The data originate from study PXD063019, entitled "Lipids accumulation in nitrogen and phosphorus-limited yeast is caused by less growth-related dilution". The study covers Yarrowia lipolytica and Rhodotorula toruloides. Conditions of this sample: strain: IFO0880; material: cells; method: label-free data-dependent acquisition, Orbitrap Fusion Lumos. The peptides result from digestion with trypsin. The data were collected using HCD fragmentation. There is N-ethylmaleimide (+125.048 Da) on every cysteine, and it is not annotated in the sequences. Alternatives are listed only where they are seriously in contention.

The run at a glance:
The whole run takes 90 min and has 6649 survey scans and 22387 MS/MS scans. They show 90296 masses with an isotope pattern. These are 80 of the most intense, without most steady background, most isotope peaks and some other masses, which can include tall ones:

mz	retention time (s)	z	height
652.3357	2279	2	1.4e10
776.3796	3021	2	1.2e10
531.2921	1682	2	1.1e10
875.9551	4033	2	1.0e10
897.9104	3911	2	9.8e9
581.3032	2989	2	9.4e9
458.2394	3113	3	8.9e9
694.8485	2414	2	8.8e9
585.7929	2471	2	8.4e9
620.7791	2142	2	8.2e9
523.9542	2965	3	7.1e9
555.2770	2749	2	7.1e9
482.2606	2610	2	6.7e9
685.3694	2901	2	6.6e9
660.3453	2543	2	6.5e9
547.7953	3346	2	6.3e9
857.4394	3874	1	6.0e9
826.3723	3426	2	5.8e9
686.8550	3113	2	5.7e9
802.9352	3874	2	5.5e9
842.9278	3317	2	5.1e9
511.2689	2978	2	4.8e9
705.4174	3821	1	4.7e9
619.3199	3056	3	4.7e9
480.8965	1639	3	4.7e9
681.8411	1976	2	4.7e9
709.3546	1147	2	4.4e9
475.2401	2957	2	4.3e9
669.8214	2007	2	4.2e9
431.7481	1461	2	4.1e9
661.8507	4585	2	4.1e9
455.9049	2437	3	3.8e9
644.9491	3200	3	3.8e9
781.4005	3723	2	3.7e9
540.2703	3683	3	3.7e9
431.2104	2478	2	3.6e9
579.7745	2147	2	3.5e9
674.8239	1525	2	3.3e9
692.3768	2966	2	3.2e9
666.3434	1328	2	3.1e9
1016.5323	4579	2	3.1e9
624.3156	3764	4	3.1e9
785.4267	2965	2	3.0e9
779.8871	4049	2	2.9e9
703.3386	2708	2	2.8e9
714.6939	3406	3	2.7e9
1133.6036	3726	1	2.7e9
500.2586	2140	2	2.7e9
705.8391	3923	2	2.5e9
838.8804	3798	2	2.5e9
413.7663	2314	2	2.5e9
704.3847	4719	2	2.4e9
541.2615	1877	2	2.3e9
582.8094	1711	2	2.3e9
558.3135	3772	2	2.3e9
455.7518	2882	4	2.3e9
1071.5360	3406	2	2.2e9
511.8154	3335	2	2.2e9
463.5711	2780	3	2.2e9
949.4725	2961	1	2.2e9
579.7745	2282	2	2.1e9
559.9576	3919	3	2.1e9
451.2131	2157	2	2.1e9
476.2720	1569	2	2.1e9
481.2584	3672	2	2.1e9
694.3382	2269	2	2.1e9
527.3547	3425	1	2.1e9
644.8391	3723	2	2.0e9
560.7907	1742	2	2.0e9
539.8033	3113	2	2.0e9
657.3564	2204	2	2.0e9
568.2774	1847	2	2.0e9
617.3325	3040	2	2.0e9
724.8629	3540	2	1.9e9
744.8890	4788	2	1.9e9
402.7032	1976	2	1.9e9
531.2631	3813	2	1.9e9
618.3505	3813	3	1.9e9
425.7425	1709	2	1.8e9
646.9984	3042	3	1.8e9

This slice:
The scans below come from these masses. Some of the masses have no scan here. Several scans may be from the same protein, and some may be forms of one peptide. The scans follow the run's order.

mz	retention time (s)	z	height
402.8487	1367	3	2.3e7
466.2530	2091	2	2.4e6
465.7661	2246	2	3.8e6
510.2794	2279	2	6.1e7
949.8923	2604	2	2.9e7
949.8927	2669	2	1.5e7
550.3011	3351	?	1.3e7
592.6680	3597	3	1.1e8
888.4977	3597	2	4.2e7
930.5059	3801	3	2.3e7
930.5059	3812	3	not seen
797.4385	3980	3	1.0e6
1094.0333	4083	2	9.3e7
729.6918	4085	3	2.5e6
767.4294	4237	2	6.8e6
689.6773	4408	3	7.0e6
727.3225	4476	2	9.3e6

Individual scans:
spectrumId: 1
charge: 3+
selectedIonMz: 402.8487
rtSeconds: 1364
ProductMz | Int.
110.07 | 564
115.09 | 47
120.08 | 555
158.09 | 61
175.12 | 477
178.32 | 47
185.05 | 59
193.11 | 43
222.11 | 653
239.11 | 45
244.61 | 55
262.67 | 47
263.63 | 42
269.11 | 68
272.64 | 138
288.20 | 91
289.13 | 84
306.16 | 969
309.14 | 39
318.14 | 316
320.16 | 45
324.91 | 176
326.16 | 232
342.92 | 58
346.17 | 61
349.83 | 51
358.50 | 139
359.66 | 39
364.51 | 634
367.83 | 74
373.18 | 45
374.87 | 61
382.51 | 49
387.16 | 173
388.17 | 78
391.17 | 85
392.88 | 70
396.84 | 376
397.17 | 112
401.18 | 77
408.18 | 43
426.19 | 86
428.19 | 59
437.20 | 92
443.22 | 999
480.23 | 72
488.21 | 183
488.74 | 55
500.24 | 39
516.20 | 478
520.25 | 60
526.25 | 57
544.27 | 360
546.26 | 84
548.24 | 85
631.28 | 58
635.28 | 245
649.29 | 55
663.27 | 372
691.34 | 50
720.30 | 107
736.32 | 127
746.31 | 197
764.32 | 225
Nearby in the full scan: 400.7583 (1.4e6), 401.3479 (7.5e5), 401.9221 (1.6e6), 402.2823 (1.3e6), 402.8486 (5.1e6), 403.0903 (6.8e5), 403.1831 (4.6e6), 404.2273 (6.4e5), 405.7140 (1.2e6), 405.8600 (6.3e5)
Peaks accounted for: 175.12 y1 +R, 306.16 y2 +M, 443.22 y3 +H, 222.11 y3++, 544.27 y4 +T, 272.64 y4++, 691.34 y5 +F, 346.17 y5++, 488.74 y7++ +RE, 326.16 y7+++, 546.26 y8++ +D, 364.51 y8+++, 387.16 b3 +DDR, 516.20 b4 +E, 663.27 b5 +F, 764.32 b6 +T, 158.09 y1-NH3, 289.13 y2-NH3, 426.19 y3-NH3, 526.25 y4-H2O, 263.63 y4-H2O++, 480.23 y7-NH3++, 746.31 b6-H2O, 488.21 a4, 635.28 a5, 736.32 a6, 396.84 prec-H2O+++, 397.17 prec-NH3+++, 239.11 internal TH, 269.11 internal HM, 401.18 internal DRE, 548.24 internal DREF, 110.07 immonium H, 120.08 immonium F
Top candidate: DDREFTHMR, 0.99

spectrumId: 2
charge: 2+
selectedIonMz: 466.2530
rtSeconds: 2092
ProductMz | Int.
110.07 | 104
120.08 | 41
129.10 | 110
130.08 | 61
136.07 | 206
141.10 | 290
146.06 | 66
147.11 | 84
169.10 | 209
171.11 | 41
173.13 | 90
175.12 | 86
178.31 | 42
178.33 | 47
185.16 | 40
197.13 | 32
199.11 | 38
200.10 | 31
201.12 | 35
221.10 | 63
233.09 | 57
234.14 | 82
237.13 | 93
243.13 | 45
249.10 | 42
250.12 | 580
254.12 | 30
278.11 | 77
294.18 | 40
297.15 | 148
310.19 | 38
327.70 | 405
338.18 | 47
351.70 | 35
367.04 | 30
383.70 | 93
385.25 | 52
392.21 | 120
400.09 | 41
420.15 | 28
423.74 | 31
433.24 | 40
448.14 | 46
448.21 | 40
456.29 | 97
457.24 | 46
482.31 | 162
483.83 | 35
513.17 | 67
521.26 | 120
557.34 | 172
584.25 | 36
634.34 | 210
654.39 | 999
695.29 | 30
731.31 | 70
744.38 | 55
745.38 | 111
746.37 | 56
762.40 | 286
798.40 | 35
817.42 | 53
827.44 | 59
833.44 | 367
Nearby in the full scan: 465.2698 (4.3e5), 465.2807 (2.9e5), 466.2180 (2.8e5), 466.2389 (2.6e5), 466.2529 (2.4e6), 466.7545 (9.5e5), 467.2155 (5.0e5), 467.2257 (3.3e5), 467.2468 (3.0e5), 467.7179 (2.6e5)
Peaks accounted for: 175.12 y1 +R, 385.25 y3 +PL, 456.29 y4 +A, 557.34 y5 +T, 654.39 y6 +P, 327.70 y6++, 278.11 b2 +NY, 250.12 a2, 136.07 immonium Y
Top candidate: NYPTAPLR, 0.80; else something unlisted, 0.20

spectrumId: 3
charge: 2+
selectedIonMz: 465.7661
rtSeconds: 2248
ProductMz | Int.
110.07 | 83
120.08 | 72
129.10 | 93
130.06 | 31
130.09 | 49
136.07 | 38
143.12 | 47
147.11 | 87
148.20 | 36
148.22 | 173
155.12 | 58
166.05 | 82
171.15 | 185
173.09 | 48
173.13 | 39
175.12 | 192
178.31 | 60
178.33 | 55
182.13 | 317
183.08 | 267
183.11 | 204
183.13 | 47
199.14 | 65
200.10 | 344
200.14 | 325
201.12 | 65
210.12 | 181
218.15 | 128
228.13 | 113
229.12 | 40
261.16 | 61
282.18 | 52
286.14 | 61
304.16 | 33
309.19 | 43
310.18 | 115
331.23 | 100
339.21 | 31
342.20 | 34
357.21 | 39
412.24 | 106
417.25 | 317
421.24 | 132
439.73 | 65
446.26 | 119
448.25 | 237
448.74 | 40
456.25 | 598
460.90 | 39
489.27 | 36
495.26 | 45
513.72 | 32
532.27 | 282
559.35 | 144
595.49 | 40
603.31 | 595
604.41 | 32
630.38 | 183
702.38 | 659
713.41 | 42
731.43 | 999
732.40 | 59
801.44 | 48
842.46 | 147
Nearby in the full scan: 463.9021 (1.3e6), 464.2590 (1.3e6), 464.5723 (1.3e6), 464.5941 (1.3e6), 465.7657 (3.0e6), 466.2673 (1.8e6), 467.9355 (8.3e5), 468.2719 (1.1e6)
Peaks accounted for: 147.11 y1 +K, 218.15 y2 +A, 331.23 y3 +L, 446.26 y4 +D, 559.35 y5 +L, 630.38 y6 +A, 731.43 y7 +T, 200.10 b2 +AQ, 129.10 y1-H2O, 130.09 y1-NH3, 200.14 y2-H2O, 201.12 y2-NH3, 713.41 y7-H2O, 357.21 y7-H2O++, 842.46 y8-NH3, 421.24 y8-H2O++, 183.08 b2-NH3, 342.20 internal LDL
Top candidate: AQTALDLAK, 0.99

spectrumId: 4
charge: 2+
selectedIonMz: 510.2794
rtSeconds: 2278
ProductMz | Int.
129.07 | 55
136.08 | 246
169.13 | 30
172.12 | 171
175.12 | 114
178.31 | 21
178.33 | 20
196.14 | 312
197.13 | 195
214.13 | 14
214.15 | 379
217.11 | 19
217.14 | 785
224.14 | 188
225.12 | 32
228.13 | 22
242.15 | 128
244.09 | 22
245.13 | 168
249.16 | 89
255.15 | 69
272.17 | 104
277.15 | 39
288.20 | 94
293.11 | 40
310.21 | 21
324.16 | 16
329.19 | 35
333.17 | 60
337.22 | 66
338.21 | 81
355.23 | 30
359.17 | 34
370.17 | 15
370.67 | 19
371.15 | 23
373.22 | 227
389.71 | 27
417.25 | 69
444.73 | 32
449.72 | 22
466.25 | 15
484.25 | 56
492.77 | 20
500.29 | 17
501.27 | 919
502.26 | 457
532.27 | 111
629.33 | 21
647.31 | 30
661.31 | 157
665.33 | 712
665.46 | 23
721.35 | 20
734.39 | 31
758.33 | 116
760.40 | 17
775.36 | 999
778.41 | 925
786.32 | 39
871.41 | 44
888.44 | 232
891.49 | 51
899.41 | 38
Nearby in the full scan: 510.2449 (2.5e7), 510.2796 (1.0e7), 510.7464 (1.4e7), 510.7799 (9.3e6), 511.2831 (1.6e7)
Peaks accounted for: 175.12 y1 +R, 272.17 y2 +P, 373.22 y3 +T, 502.26 y4 +E, 665.33 y5 +Y, 333.17 y5++, 778.41 y6 +L, 389.71 y6++, 891.49 y7 +I, 242.15 b2 +QI, 355.23 b3 +L, 255.15 y2-NH3, 484.25 y4-H2O, 647.31 y5-H2O, 324.16 y5-H2O++, 760.40 y6-H2O, 224.14 b2-H2O, 225.12 b2-NH3, 337.22 b3-H2O, 338.21 b3-NH3, 500.29 b4-H2O, 629.33 b5-H2O, 214.15 a2, 501.27 prec-H2O++, 249.16 internal LY-CO, 277.15 internal LY, 293.11 internal YE, 136.08 immonium Y
Top candidate: QILYETPR, 0.99

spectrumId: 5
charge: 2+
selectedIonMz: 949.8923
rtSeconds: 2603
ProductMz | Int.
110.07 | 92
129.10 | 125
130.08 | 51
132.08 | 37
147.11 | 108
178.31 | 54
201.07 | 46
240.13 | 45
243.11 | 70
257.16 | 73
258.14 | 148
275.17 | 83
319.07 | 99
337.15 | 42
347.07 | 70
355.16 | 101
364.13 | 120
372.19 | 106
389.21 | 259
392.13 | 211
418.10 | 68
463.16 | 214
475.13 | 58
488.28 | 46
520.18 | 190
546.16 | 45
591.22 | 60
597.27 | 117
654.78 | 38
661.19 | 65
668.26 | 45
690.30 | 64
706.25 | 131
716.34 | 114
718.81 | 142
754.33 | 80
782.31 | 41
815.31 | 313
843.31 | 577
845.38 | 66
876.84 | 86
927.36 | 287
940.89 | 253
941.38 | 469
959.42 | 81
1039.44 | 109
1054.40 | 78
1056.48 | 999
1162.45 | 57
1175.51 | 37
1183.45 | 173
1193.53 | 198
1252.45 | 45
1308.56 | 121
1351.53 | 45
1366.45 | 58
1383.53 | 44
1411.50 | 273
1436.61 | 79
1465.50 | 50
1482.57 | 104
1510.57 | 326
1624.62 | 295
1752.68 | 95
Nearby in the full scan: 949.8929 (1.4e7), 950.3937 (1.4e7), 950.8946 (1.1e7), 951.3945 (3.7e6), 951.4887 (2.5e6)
Peaks accounted for: 147.11 y1 +K, 275.17 y2 +Q, 389.21 y3 +N, 488.28 y4 +V, 716.34 y5 +C, 845.38 y6 +E, 959.42 y7 +N, 1056.48 y8 +P, 1193.53 y9 +H, 597.27 y9++, 1308.56 y10 +D, 654.78 y10++, 690.30 y11++ +A, 1436.61 y12 +G, 718.81 y12++, 754.33 y13++ +A, 392.13 b2 +CY, 463.16 b3 +A, 520.18 b4 +G, 591.22 b5 +A, 706.25 b6 +D, 843.31 b7 +H, 1054.40 b9 +PN, 1183.45 b10 +E, 1411.50 b11 +C, 1510.57 b12 +V, 1624.62 b13 +N, 1752.68 b14 +Q, 876.84 b14++, 129.10 y1-H2O, 130.08 y1-NH3, 257.16 y2-H2O, 258.14 y2-NH3, 372.19 y3-NH3, 1039.44 y8-NH3, 1175.51 y9-H2O, 201.07 a1, 364.13 a2, 815.31 a7, 1482.57 a12, 940.89 prec-H2O++, 941.38 prec-NH3++, 243.11 internal NQ, 782.31 internal PNECVN, 110.07 immonium H
Top candidate: CYAGADHPNECVNQK, 0.99

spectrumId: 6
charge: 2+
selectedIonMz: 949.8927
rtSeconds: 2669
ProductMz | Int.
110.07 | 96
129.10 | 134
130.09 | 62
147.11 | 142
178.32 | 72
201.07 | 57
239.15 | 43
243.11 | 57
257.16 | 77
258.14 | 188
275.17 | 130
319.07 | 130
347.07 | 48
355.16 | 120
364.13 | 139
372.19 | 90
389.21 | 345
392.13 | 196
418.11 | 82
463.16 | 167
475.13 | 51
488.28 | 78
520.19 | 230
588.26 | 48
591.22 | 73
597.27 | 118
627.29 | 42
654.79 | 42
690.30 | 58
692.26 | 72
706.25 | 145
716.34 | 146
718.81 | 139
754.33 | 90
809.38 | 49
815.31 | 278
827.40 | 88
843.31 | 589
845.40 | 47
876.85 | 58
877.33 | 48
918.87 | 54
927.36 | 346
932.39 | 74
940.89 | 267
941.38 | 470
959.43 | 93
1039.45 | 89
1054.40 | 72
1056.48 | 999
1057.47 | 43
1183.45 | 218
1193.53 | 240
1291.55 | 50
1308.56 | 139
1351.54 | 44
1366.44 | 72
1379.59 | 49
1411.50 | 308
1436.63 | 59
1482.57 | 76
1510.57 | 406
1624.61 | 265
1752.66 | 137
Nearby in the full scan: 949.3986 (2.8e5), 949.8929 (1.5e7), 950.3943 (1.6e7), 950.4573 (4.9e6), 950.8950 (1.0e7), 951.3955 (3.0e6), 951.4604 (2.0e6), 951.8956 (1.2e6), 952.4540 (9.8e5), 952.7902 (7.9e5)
The same precursor as scan 5. The peaks in common include that scan's y9, y9++, y10, y10++, y11++, y12, y12++ and y13++.
Peaks accounted for: 147.11 y1 +K, 275.17 y2 +Q, 389.21 y3 +N, 488.28 y4 +V, 716.34 y5 +C, 959.43 y7 +NE, 1056.48 y8 +P, 1193.53 y9 +H, 597.27 y9++, 1308.56 y10 +D, 654.79 y10++, 1379.59 y11 +A, 690.30 y11++, 1436.63 y12 +G, 718.81 y12++, 754.33 y13++ +A, 392.13 b2 +CY, 463.16 b3 +A, 520.19 b4 +G, 591.22 b5 +A, 706.25 b6 +D, 843.31 b7 +H, 1054.40 b9 +PN, 1183.45 b10 +E, 1411.50 b11 +C, 1510.57 b12 +V, 1624.61 b13 +N, 1752.66 b14 +Q, 876.85 b14++, 129.10 y1-H2O, 130.09 y1-NH3, 257.16 y2-H2O, 258.14 y2-NH3, 372.19 y3-NH3, 1039.45 y8-NH3, 588.26 y9-H2O++, 1291.55 y10-NH3, 201.07 a1, 364.13 a2, 815.31 a7, 1482.57 a12, 940.89 prec-H2O++, 941.38 prec-NH3++, 243.11 internal NQ, 110.07 immonium H
Top candidate: CYAGADHPNECVNQK, 0.99

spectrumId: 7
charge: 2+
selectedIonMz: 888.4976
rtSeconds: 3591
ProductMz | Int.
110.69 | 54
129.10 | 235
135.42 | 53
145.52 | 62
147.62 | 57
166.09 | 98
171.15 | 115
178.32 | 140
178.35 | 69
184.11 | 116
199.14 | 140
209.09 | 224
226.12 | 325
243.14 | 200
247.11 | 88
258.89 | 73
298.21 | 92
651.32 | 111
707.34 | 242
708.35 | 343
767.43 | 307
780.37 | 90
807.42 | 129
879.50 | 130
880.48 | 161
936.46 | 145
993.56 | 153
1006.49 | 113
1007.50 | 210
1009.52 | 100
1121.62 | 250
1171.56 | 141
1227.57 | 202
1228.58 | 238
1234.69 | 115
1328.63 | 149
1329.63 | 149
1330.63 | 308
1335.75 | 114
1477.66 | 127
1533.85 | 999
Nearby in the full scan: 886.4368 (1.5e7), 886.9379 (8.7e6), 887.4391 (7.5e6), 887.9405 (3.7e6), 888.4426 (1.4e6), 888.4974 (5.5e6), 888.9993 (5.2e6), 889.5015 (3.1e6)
Peaks accounted for: 880.48 y7, 993.56 y8 +I, 1121.62 y9 +Q, 1234.69 y10 +L, 1335.75 y11 +T, 1533.85 y13 +PT, 767.43 y13++, 243.14 b2 +NK, 129.10 y1-H2O, 226.12 b2-NH3, 879.50 prec-H2O++
Top candidate: NKPTTLQIYTEQLVK, 0.90

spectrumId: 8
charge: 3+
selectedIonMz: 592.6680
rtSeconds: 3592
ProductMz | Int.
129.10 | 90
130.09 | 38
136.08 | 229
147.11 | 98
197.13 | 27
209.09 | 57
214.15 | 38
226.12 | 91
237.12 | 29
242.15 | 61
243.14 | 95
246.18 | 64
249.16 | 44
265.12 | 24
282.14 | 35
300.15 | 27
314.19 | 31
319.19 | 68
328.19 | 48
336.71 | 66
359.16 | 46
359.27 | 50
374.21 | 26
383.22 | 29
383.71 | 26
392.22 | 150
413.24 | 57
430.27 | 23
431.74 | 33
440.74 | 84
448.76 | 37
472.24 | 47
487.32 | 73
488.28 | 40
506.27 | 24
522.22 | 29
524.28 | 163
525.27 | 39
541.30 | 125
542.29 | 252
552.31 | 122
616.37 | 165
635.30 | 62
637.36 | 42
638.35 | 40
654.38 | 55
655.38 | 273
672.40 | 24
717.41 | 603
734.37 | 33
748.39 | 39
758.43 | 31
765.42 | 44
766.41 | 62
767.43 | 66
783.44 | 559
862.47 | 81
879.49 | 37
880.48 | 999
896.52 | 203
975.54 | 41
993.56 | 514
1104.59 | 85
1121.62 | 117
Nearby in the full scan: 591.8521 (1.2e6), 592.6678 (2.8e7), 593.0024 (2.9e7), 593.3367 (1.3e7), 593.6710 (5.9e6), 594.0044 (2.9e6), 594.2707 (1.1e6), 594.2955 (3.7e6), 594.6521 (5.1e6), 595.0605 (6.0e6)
Same neutral mass as scan 7, at another charge and at about the same time. Shared peaks include that scan's b2, y7, y8, y9 and y13++.
Peaks accounted for: 147.11 y1 +K, 246.18 y2 +V, 359.27 y3 +L, 487.32 y4 +Q, 616.37 y5 +E, 717.41 y6 +T, 880.48 y7 +Y, 440.74 y7++, 993.56 y8 +I, 1121.62 y9 +Q, 767.43 y13++, 243.14 b2 +NK, 542.29 b5 +PTT, 655.38 b6 +L, 328.19 b6++, 783.44 b7 +Q, 392.22 b7++, 896.52 b8 +I, 448.76 b8++, 129.10 y1-H2O, 130.09 y1-NH3, 862.47 y7-H2O, 431.74 y7-H2O++, 975.54 y8-H2O, 488.28 y8-H2O++, 1104.59 y9-NH3, 552.31 y9-H2O++, 758.43 y13-H2O++, 226.12 b2-NH3, 524.28 b5-H2O, 637.36 b6-H2O, 638.35 b6-NH3, 319.19 b6-H2O++, 765.42 b7-H2O, 766.41 b7-NH3, 383.22 b7-H2O++, 383.71 b7-NH3++, 879.49 b8-NH3, 214.15 internal LQ-CO, 237.12 internal YT-CO, 242.15 internal LQ, 265.12 internal YT, 282.14 internal PTT-H2O, 300.15 internal PTT, 359.16 internal TEQ, 413.24 internal PTTL, 472.24 internal TEQL, 522.22 internal YTEQ, 541.30 internal PTTLQ, 654.38 internal PTTLQI, 136.08 immonium Y
Top candidate: NKPTTLQIYTEQLVK, 0.99

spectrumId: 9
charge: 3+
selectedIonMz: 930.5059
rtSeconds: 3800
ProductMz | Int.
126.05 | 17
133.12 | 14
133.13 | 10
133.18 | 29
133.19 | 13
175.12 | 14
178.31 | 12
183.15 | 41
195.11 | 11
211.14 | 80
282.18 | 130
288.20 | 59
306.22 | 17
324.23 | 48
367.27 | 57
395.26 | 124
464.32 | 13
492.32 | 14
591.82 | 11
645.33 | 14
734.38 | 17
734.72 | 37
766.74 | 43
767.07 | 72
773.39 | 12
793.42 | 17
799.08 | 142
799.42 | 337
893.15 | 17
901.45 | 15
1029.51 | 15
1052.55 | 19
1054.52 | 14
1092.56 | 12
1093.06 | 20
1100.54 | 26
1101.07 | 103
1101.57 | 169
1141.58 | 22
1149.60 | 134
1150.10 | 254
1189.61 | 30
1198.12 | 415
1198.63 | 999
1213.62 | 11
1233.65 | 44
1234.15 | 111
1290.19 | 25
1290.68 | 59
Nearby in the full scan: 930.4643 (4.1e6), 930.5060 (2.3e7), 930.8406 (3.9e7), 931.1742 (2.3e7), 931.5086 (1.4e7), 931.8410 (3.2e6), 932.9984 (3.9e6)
Peaks accounted for: 175.12 y1 +R, 288.20 y2 +L, 645.33 y5 +QND, 773.39 y6 +Q, 901.45 y7 +Q, 1029.51 y8 +Q, 1100.54 y9 +A, 1213.62 y10 +I, 1052.55 y19++, 1101.07 y20++ +P, 1149.60 y21++ +P, 1198.12 y22++ +P, 1233.65 y23++ +A, 1290.19 y24++ +L, 211.14 b2 +LP, 324.23 b3 +L, 395.26 b4 +A, 492.32 b5 +P, 1092.56 y20-NH3++, 1189.61 y22-NH3++, 306.22 b3-H2O, 183.15 a2, 367.27 a4, 464.32 a5, 282.18 internal PLA, 1093.06 y20-NH3++ iso1, 1101.57 y20++ iso1, 1150.10 y21++ iso1, 1198.63 y22++ iso1, 1234.15 y23++ iso1, 1290.68 y24++ iso1
Top candidate: LPLAPPPPPRAPTAAEIAQQQQNDLR, 0.99

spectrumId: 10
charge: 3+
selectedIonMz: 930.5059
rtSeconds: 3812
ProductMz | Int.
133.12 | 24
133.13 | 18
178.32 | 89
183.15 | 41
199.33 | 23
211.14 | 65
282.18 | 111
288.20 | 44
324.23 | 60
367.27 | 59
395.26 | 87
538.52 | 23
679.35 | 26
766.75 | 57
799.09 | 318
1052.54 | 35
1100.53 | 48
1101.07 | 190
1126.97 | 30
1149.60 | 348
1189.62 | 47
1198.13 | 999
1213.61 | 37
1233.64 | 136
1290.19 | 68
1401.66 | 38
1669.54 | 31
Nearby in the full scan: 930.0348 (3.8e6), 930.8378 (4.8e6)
The same precursor as scan 9 and at about the same time. The peaks in common include scan 9's b3, b4, y2, y20++, y21++, y22++, y23++ and y24++.
Peaks accounted for: 288.20 y2 +LR, 1101.07 y20++, 1149.60 y21++ +P, 1198.13 y22++ +P, 1233.64 y23++ +A, 1290.19 y24++ +L, 211.14 b2 +LP, 324.23 b3 +L, 395.26 b4 +A, 1189.62 y22-NH3++, 183.15 a2, 367.27 a4, 282.18 internal PLA
Top candidate: LPLAPPPPPRAPTAAEIAQQQQNDLR, 0.90

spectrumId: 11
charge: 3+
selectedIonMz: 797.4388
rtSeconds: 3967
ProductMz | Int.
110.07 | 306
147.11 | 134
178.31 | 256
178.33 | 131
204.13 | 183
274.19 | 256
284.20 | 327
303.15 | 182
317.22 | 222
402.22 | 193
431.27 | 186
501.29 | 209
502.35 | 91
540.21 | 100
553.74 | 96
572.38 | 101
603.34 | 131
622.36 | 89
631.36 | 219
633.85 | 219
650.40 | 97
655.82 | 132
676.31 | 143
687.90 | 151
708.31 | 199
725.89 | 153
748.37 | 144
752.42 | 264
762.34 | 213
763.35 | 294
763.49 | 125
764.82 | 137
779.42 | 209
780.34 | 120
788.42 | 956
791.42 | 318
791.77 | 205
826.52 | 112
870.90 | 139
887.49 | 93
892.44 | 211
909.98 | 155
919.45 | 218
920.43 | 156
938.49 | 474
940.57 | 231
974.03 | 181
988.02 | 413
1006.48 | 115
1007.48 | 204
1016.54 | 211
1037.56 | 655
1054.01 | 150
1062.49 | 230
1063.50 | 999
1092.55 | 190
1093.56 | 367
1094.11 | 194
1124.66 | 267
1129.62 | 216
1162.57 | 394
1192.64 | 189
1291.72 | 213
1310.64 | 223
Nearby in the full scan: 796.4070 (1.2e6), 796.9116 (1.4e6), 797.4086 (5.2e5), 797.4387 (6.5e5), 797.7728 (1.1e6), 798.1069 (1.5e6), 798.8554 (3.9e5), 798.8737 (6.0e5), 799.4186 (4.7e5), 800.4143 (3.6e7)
Peaks accounted for: 147.11 y1 +K, 204.13 y2 +G, 317.22 y3 +L, 572.38 y6 +GVV, 887.49 y9 +AED, 1016.54 y10 +E, 1129.62 y11 +L, 633.85 y12++ +H, 725.89 y14++ +PS, 826.52 b8, 940.57 b9 +N, 1124.66 b11 +PS, 631.36 b12++ +H, 687.90 b13++ +L, 752.42 b14++ +E, 909.98 b17++ +AED, 938.49 b18++ +G, 988.02 b19++ +V, 1037.56 b20++ +V, 1094.11 b21++ +L, 622.36 b12-H2O++, 779.42 b15-NH3++, 791.77 prec-NH3+++, 284.20 internal LVA, 110.07 immonium H
Top candidate: RVSLSLVANPSHLEAEDGVVLGK, 0.99

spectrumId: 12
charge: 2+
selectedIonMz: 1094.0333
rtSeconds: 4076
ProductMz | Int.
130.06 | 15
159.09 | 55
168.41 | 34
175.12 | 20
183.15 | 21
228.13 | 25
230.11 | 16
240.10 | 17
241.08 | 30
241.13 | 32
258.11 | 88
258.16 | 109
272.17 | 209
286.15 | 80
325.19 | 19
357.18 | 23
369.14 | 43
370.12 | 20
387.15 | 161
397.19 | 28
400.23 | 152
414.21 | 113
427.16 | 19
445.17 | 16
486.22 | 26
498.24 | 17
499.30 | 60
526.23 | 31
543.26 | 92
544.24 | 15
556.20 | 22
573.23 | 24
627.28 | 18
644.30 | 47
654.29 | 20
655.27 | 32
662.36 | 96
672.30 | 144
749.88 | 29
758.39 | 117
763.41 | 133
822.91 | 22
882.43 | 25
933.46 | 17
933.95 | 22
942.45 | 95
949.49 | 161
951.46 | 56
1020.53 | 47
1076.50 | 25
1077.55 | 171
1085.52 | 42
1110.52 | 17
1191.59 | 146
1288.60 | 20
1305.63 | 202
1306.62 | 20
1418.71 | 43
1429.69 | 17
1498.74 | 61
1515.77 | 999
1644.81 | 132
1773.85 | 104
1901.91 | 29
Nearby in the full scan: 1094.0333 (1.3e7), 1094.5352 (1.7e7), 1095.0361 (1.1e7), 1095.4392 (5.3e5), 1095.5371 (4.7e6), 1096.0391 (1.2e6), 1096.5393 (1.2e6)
Peaks accounted for: 175.12 y1 +R, 272.17 y2 +P, 400.23 y3 +Q, 499.30 y4 +V, 662.36 y5 +Y, 763.41 y6 +T, 949.49 y7 +W, 1020.53 y8 +A, 1077.55 y9 +G, 1191.59 y10 +N, 1305.63 y11 +N, 1418.71 y12 +I, 1515.77 y13 +P, 758.39 y13++, 1644.81 y14 +E, 822.91 y14++, 1773.85 y15 +E, 1901.91 y16 +Q, 951.46 y16++, 286.15 b2 +WV, 414.21 b3 +Q, 543.26 b4 +E, 672.30 b5 +E, 882.43 b7 +PI, 1110.52 b9 +NN, 1288.60 y11-NH3, 1498.74 y13-NH3, 749.88 y13-NH3++, 942.45 y16-H2O++, 397.19 b3-NH3, 526.23 b4-NH3, 654.29 b5-H2O, 655.27 b5-NH3, 258.16 a2, 644.30 a5, 1085.52 prec-NH3++, 228.13 internal VQ, 230.11 internal QE-CO, 240.10 internal QE-H2O, 258.11 internal QE, 325.19 internal PIN, 357.18 internal VQE, 369.14 internal QEE-H2O, 387.15 internal QEE, 486.22 internal VQEE, 159.09 immonium W
Top candidate: WVQEEPINNGAWTYVQPR, 0.99

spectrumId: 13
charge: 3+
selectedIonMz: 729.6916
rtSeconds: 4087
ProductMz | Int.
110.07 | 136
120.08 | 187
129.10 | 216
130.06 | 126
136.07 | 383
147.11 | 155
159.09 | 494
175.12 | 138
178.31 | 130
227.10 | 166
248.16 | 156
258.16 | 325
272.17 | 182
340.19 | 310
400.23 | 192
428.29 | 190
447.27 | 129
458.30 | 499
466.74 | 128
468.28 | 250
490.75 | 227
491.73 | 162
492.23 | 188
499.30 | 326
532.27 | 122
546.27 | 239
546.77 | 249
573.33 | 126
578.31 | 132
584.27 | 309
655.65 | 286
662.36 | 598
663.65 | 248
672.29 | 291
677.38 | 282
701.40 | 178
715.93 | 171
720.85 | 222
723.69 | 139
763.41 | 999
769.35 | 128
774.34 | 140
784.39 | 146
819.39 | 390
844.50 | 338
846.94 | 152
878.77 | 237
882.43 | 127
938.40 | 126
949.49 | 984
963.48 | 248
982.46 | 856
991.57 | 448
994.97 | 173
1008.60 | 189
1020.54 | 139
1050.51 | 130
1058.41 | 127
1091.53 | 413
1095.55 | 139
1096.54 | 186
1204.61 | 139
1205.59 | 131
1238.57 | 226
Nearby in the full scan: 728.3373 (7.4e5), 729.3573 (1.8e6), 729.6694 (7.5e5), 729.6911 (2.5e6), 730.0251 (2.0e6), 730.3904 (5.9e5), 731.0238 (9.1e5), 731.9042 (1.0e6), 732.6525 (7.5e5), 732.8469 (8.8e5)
Same neutral mass as scan 12, at another charge and at about the same time. The peaks in common include scan 12's b7, y1, y2, y3, y4, y5, y6 and y7.
Peaks accounted for: 175.12 y1 +R, 272.17 y2 +P, 400.23 y3 +Q, 499.30 y4 +V, 662.36 y5 +Y, 763.41 y6 +T, 949.49 y7 +W, 672.29 b5, 769.35 b6 +P, 882.43 b7 +I, 1238.57 b11, 466.74 y7-NH3++, 258.16 a2, 723.69 prec-H2O+++, 340.19 internal EPI, 136.07 immonium Y, 159.09 immonium W
Top candidate: WVQEEPINNGAWTYVQPR, 0.99

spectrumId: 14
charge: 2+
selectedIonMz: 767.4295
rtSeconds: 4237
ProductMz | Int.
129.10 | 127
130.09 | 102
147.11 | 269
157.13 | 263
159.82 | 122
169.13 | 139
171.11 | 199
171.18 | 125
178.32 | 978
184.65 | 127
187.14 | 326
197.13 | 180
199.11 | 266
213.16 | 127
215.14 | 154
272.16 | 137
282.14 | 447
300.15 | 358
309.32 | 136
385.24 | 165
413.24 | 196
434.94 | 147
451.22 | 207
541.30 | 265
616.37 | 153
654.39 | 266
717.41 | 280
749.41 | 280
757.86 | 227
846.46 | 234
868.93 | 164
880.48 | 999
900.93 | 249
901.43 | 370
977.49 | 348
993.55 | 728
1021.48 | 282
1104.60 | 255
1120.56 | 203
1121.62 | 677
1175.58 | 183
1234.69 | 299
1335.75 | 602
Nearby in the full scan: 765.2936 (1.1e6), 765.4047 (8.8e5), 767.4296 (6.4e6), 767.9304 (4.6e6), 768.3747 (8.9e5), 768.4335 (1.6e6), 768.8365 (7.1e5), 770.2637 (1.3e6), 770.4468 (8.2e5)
Compared with scan 7, the neutral mass is about 242.14 Da lighter. Recurring here: scan 7's y7, y8, y9, y10 and y11.
Peaks accounted for: 147.11 y1 +K, 616.37 y5, 717.41 y6 +T, 880.48 y7 +Y, 993.55 y8 +I, 1121.62 y9 +Q, 1234.69 y10 +L, 1335.75 y11 +T, 199.11 b2 +PT, 300.15 b3 +T, 413.24 b4 +L, 541.30 b5 +Q, 654.39 b6 +I, 1175.58 b10, 129.10 y1-H2O, 130.09 y1-NH3, 1104.60 y9-NH3, 282.14 b3-H2O, 171.11 a2, 272.16 a3, 385.24 a4, 187.14 internal TL-CO, 197.13 internal TL-H2O, 213.16 internal LV, 215.14 internal TL
Top candidate: PTTLQIYTEQLVK, 0.99

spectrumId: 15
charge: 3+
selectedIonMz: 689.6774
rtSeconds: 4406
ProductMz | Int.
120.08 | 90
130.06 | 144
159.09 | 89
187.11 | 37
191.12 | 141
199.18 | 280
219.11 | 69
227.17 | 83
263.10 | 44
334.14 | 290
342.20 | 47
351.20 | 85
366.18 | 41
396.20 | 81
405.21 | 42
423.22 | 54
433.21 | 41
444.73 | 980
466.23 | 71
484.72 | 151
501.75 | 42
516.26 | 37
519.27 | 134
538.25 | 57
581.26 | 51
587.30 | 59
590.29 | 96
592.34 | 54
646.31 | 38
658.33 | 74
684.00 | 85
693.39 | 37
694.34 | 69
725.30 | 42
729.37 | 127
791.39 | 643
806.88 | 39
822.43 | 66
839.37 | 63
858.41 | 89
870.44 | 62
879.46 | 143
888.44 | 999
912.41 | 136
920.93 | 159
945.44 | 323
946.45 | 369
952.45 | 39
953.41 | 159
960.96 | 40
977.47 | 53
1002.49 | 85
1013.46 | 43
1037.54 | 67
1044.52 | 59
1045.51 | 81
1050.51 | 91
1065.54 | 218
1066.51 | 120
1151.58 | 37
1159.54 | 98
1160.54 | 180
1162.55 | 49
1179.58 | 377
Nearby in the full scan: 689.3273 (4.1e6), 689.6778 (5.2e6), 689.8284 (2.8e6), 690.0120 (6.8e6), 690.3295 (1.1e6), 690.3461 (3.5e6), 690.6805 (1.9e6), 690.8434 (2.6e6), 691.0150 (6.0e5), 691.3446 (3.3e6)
Peaks accounted for: 351.20 y3 +GFK, 466.23 y4 +D, 581.26 y5 +D, 694.34 y6 +L, 791.39 y7 +P, 396.20 y7++, 888.44 y8 +P, 444.73 y8++, 1002.49 y9 +N, 501.75 y9++, 806.88 y14++, 920.93 y16++ +DI, 977.47 y17++ +I, 227.17 b2 +II, 342.20 b3 +D, 592.34 b5 +IH, 693.39 b6 +T, 822.43 b7 +E, 879.46 b8 +G, 1065.54 b9 +W, 1179.58 b10 +N, 590.29 b10++, 960.96 b17++, 870.44 y8-H2O, 912.41 y16-NH3++, 1162.55 b10-NH3, 952.45 b17-NH3++, 199.18 a2, 1037.54 a9, 1151.58 a10, 684.00 prec-NH3+++, 366.18 internal DIH, 423.22 internal PPLD, 538.25 internal PPLDD, 120.08 immonium F, 159.09 immonium W
Top candidate: IIDIHTEGWNPPLDDGFK, 0.99

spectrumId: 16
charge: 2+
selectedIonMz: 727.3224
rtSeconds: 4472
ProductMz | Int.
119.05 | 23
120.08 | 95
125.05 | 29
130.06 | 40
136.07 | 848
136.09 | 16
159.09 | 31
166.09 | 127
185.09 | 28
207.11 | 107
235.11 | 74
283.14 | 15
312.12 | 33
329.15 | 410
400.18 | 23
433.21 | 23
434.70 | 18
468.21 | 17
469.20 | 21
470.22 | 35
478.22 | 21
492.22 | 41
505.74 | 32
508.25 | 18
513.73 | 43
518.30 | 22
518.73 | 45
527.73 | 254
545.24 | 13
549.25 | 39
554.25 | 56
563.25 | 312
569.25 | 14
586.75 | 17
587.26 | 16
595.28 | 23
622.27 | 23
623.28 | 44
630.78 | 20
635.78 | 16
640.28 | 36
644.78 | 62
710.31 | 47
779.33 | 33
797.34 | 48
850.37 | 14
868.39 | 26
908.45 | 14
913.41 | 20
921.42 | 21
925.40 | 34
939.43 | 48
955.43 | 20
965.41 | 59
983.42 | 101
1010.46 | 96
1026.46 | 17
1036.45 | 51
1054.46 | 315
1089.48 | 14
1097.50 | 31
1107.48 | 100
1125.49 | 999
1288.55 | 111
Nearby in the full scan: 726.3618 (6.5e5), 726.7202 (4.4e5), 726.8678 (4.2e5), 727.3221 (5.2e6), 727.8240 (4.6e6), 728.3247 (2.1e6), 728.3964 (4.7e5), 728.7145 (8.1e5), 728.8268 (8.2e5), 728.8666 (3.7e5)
Peaks accounted for: 166.09 y1 +F, 329.15 y2 +Y, 400.18 y3 +A, 623.28 b6, 710.31 b7 +S, 797.34 b8 +S, 983.42 b9 +W, 492.22 b9++, 1054.46 b10 +A, 527.73 b10++, 1125.49 b11 +A, 563.25 b11++, 1288.55 b12 +Y, 644.78 b12++, 468.21 b5-H2O, 779.33 b8-H2O, 965.41 b9-H2O, 1036.45 b10-H2O, 518.73 b10-H2O++, 1107.48 b11-H2O, 554.25 b11-H2O++, 635.78 b12-H2O++, 185.09 a2, 595.28 a6, 955.43 a9, 1026.46 a10, 1097.50 a11, 207.11 internal AY-CO, 235.11 internal AY, 508.25 internal PSSVH, 120.08 immonium F, 136.07 immonium Y, 159.09 immonium W
Top candidate: DPSSVHSSWAAYF, 0.99

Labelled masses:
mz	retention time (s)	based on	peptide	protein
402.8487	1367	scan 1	DDREFTHMR	Chitin synthase (A0A0K3CR72)
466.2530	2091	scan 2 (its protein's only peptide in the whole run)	NYPTAPLR (uncertain)	BY PROTMAP: gi|647401859|emb|CDR48214.1| RHTO0S16e03708g1_1 [Rhodosporidium toruloides] (A0A0K3C616), if the peptide is right (rests on one peptide)
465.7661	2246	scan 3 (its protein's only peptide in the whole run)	AQTALDLAK	BY PROTMAP: gi|472580523|gb|EMS18315.1| endoplasmic reticulum protein [Rhodosporidium toruloides NP11] gi|647401908|emb|CDR48263.1| RHTO0S16e04808g1_1 [Rhodosporidium toruloides] (A0A0K3CGP4) (rests on one peptide)
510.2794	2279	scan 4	QILYETPR	Chitin synthase (A0A0K3CR72)
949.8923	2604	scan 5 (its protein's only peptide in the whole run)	CYAGADHPNECVNQK	NADH dehydrogenase [ubiquinone] iron-sulfur protein 5 (A0A0K3CPN6) (rests on one peptide)
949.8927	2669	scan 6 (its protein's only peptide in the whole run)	CYAGADHPNECVNQK	NADH dehydrogenase [ubiquinone] iron-sulfur protein 5 (A0A0K3CPN6) (rests on one peptide)
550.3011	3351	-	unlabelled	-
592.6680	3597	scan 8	NKPTTLQIYTEQLVK	2-oxoglutarate dehydrogenase, mitochondrial (A0A0K3CN74)
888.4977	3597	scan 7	NKPTTLQIYTEQLVK	2-oxoglutarate dehydrogenase, mitochondrial (A0A0K3CN74)
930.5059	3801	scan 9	LPLAPPPPPRAPTAAEIAQQQQNDLR	ATPase (A0A2T0A3B3)
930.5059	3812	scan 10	LPLAPPPPPRAPTAAEIAQQQQNDLR	ATPase (A0A2T0A3B3)
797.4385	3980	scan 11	RVSLSLVANPSHLEAEDGVVLGK	2-oxoglutarate dehydrogenase, mitochondrial (A0A0K3CN74)
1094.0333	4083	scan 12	WVQEEPINNGAWTYVQPR	2-oxoglutarate dehydrogenase, mitochondrial (A0A0K3CN74)
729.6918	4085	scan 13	WVQEEPINNGAWTYVQPR	2-oxoglutarate dehydrogenase, mitochondrial (A0A0K3CN74)
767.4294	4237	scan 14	PTTLQIYTEQLVK	2-oxoglutarate dehydrogenase, mitochondrial (A0A0K3CN74)
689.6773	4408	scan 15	IIDIHTEGWNPPLDDGFK	ATPase (A0A2T0A3B3)
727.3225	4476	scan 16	DPSSVHSSWAAYF	2-oxoglutarate dehydrogenase, mitochondrial (A0A0K3CN74)

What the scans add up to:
- Scans 1 and 4: 2 peptides of Chitin synthase (FGENESH: predicted gene_11.58, A0A0K3CR72). These scans cover residues 289-297 and 317-324 of its 978 residues.
- Scans 7, 8, 11, 12, 13, 14 and 16: 5 peptides of 2-oxoglutarate dehydrogenase, mitochondrial (FGENESH: predicted gene_11.277, A0A0K3CN74). These scans cover residues 182-194, 471-493, 638-652 and 1057-1074 of its 1141 residues.
- Scans 9, 10 and 15: 2 peptides of ATPase (AAT19DRAFT_16433, A0A2T0A3B3). These scans cover residues 704-721 and 1026-1051 of its 1565 residues.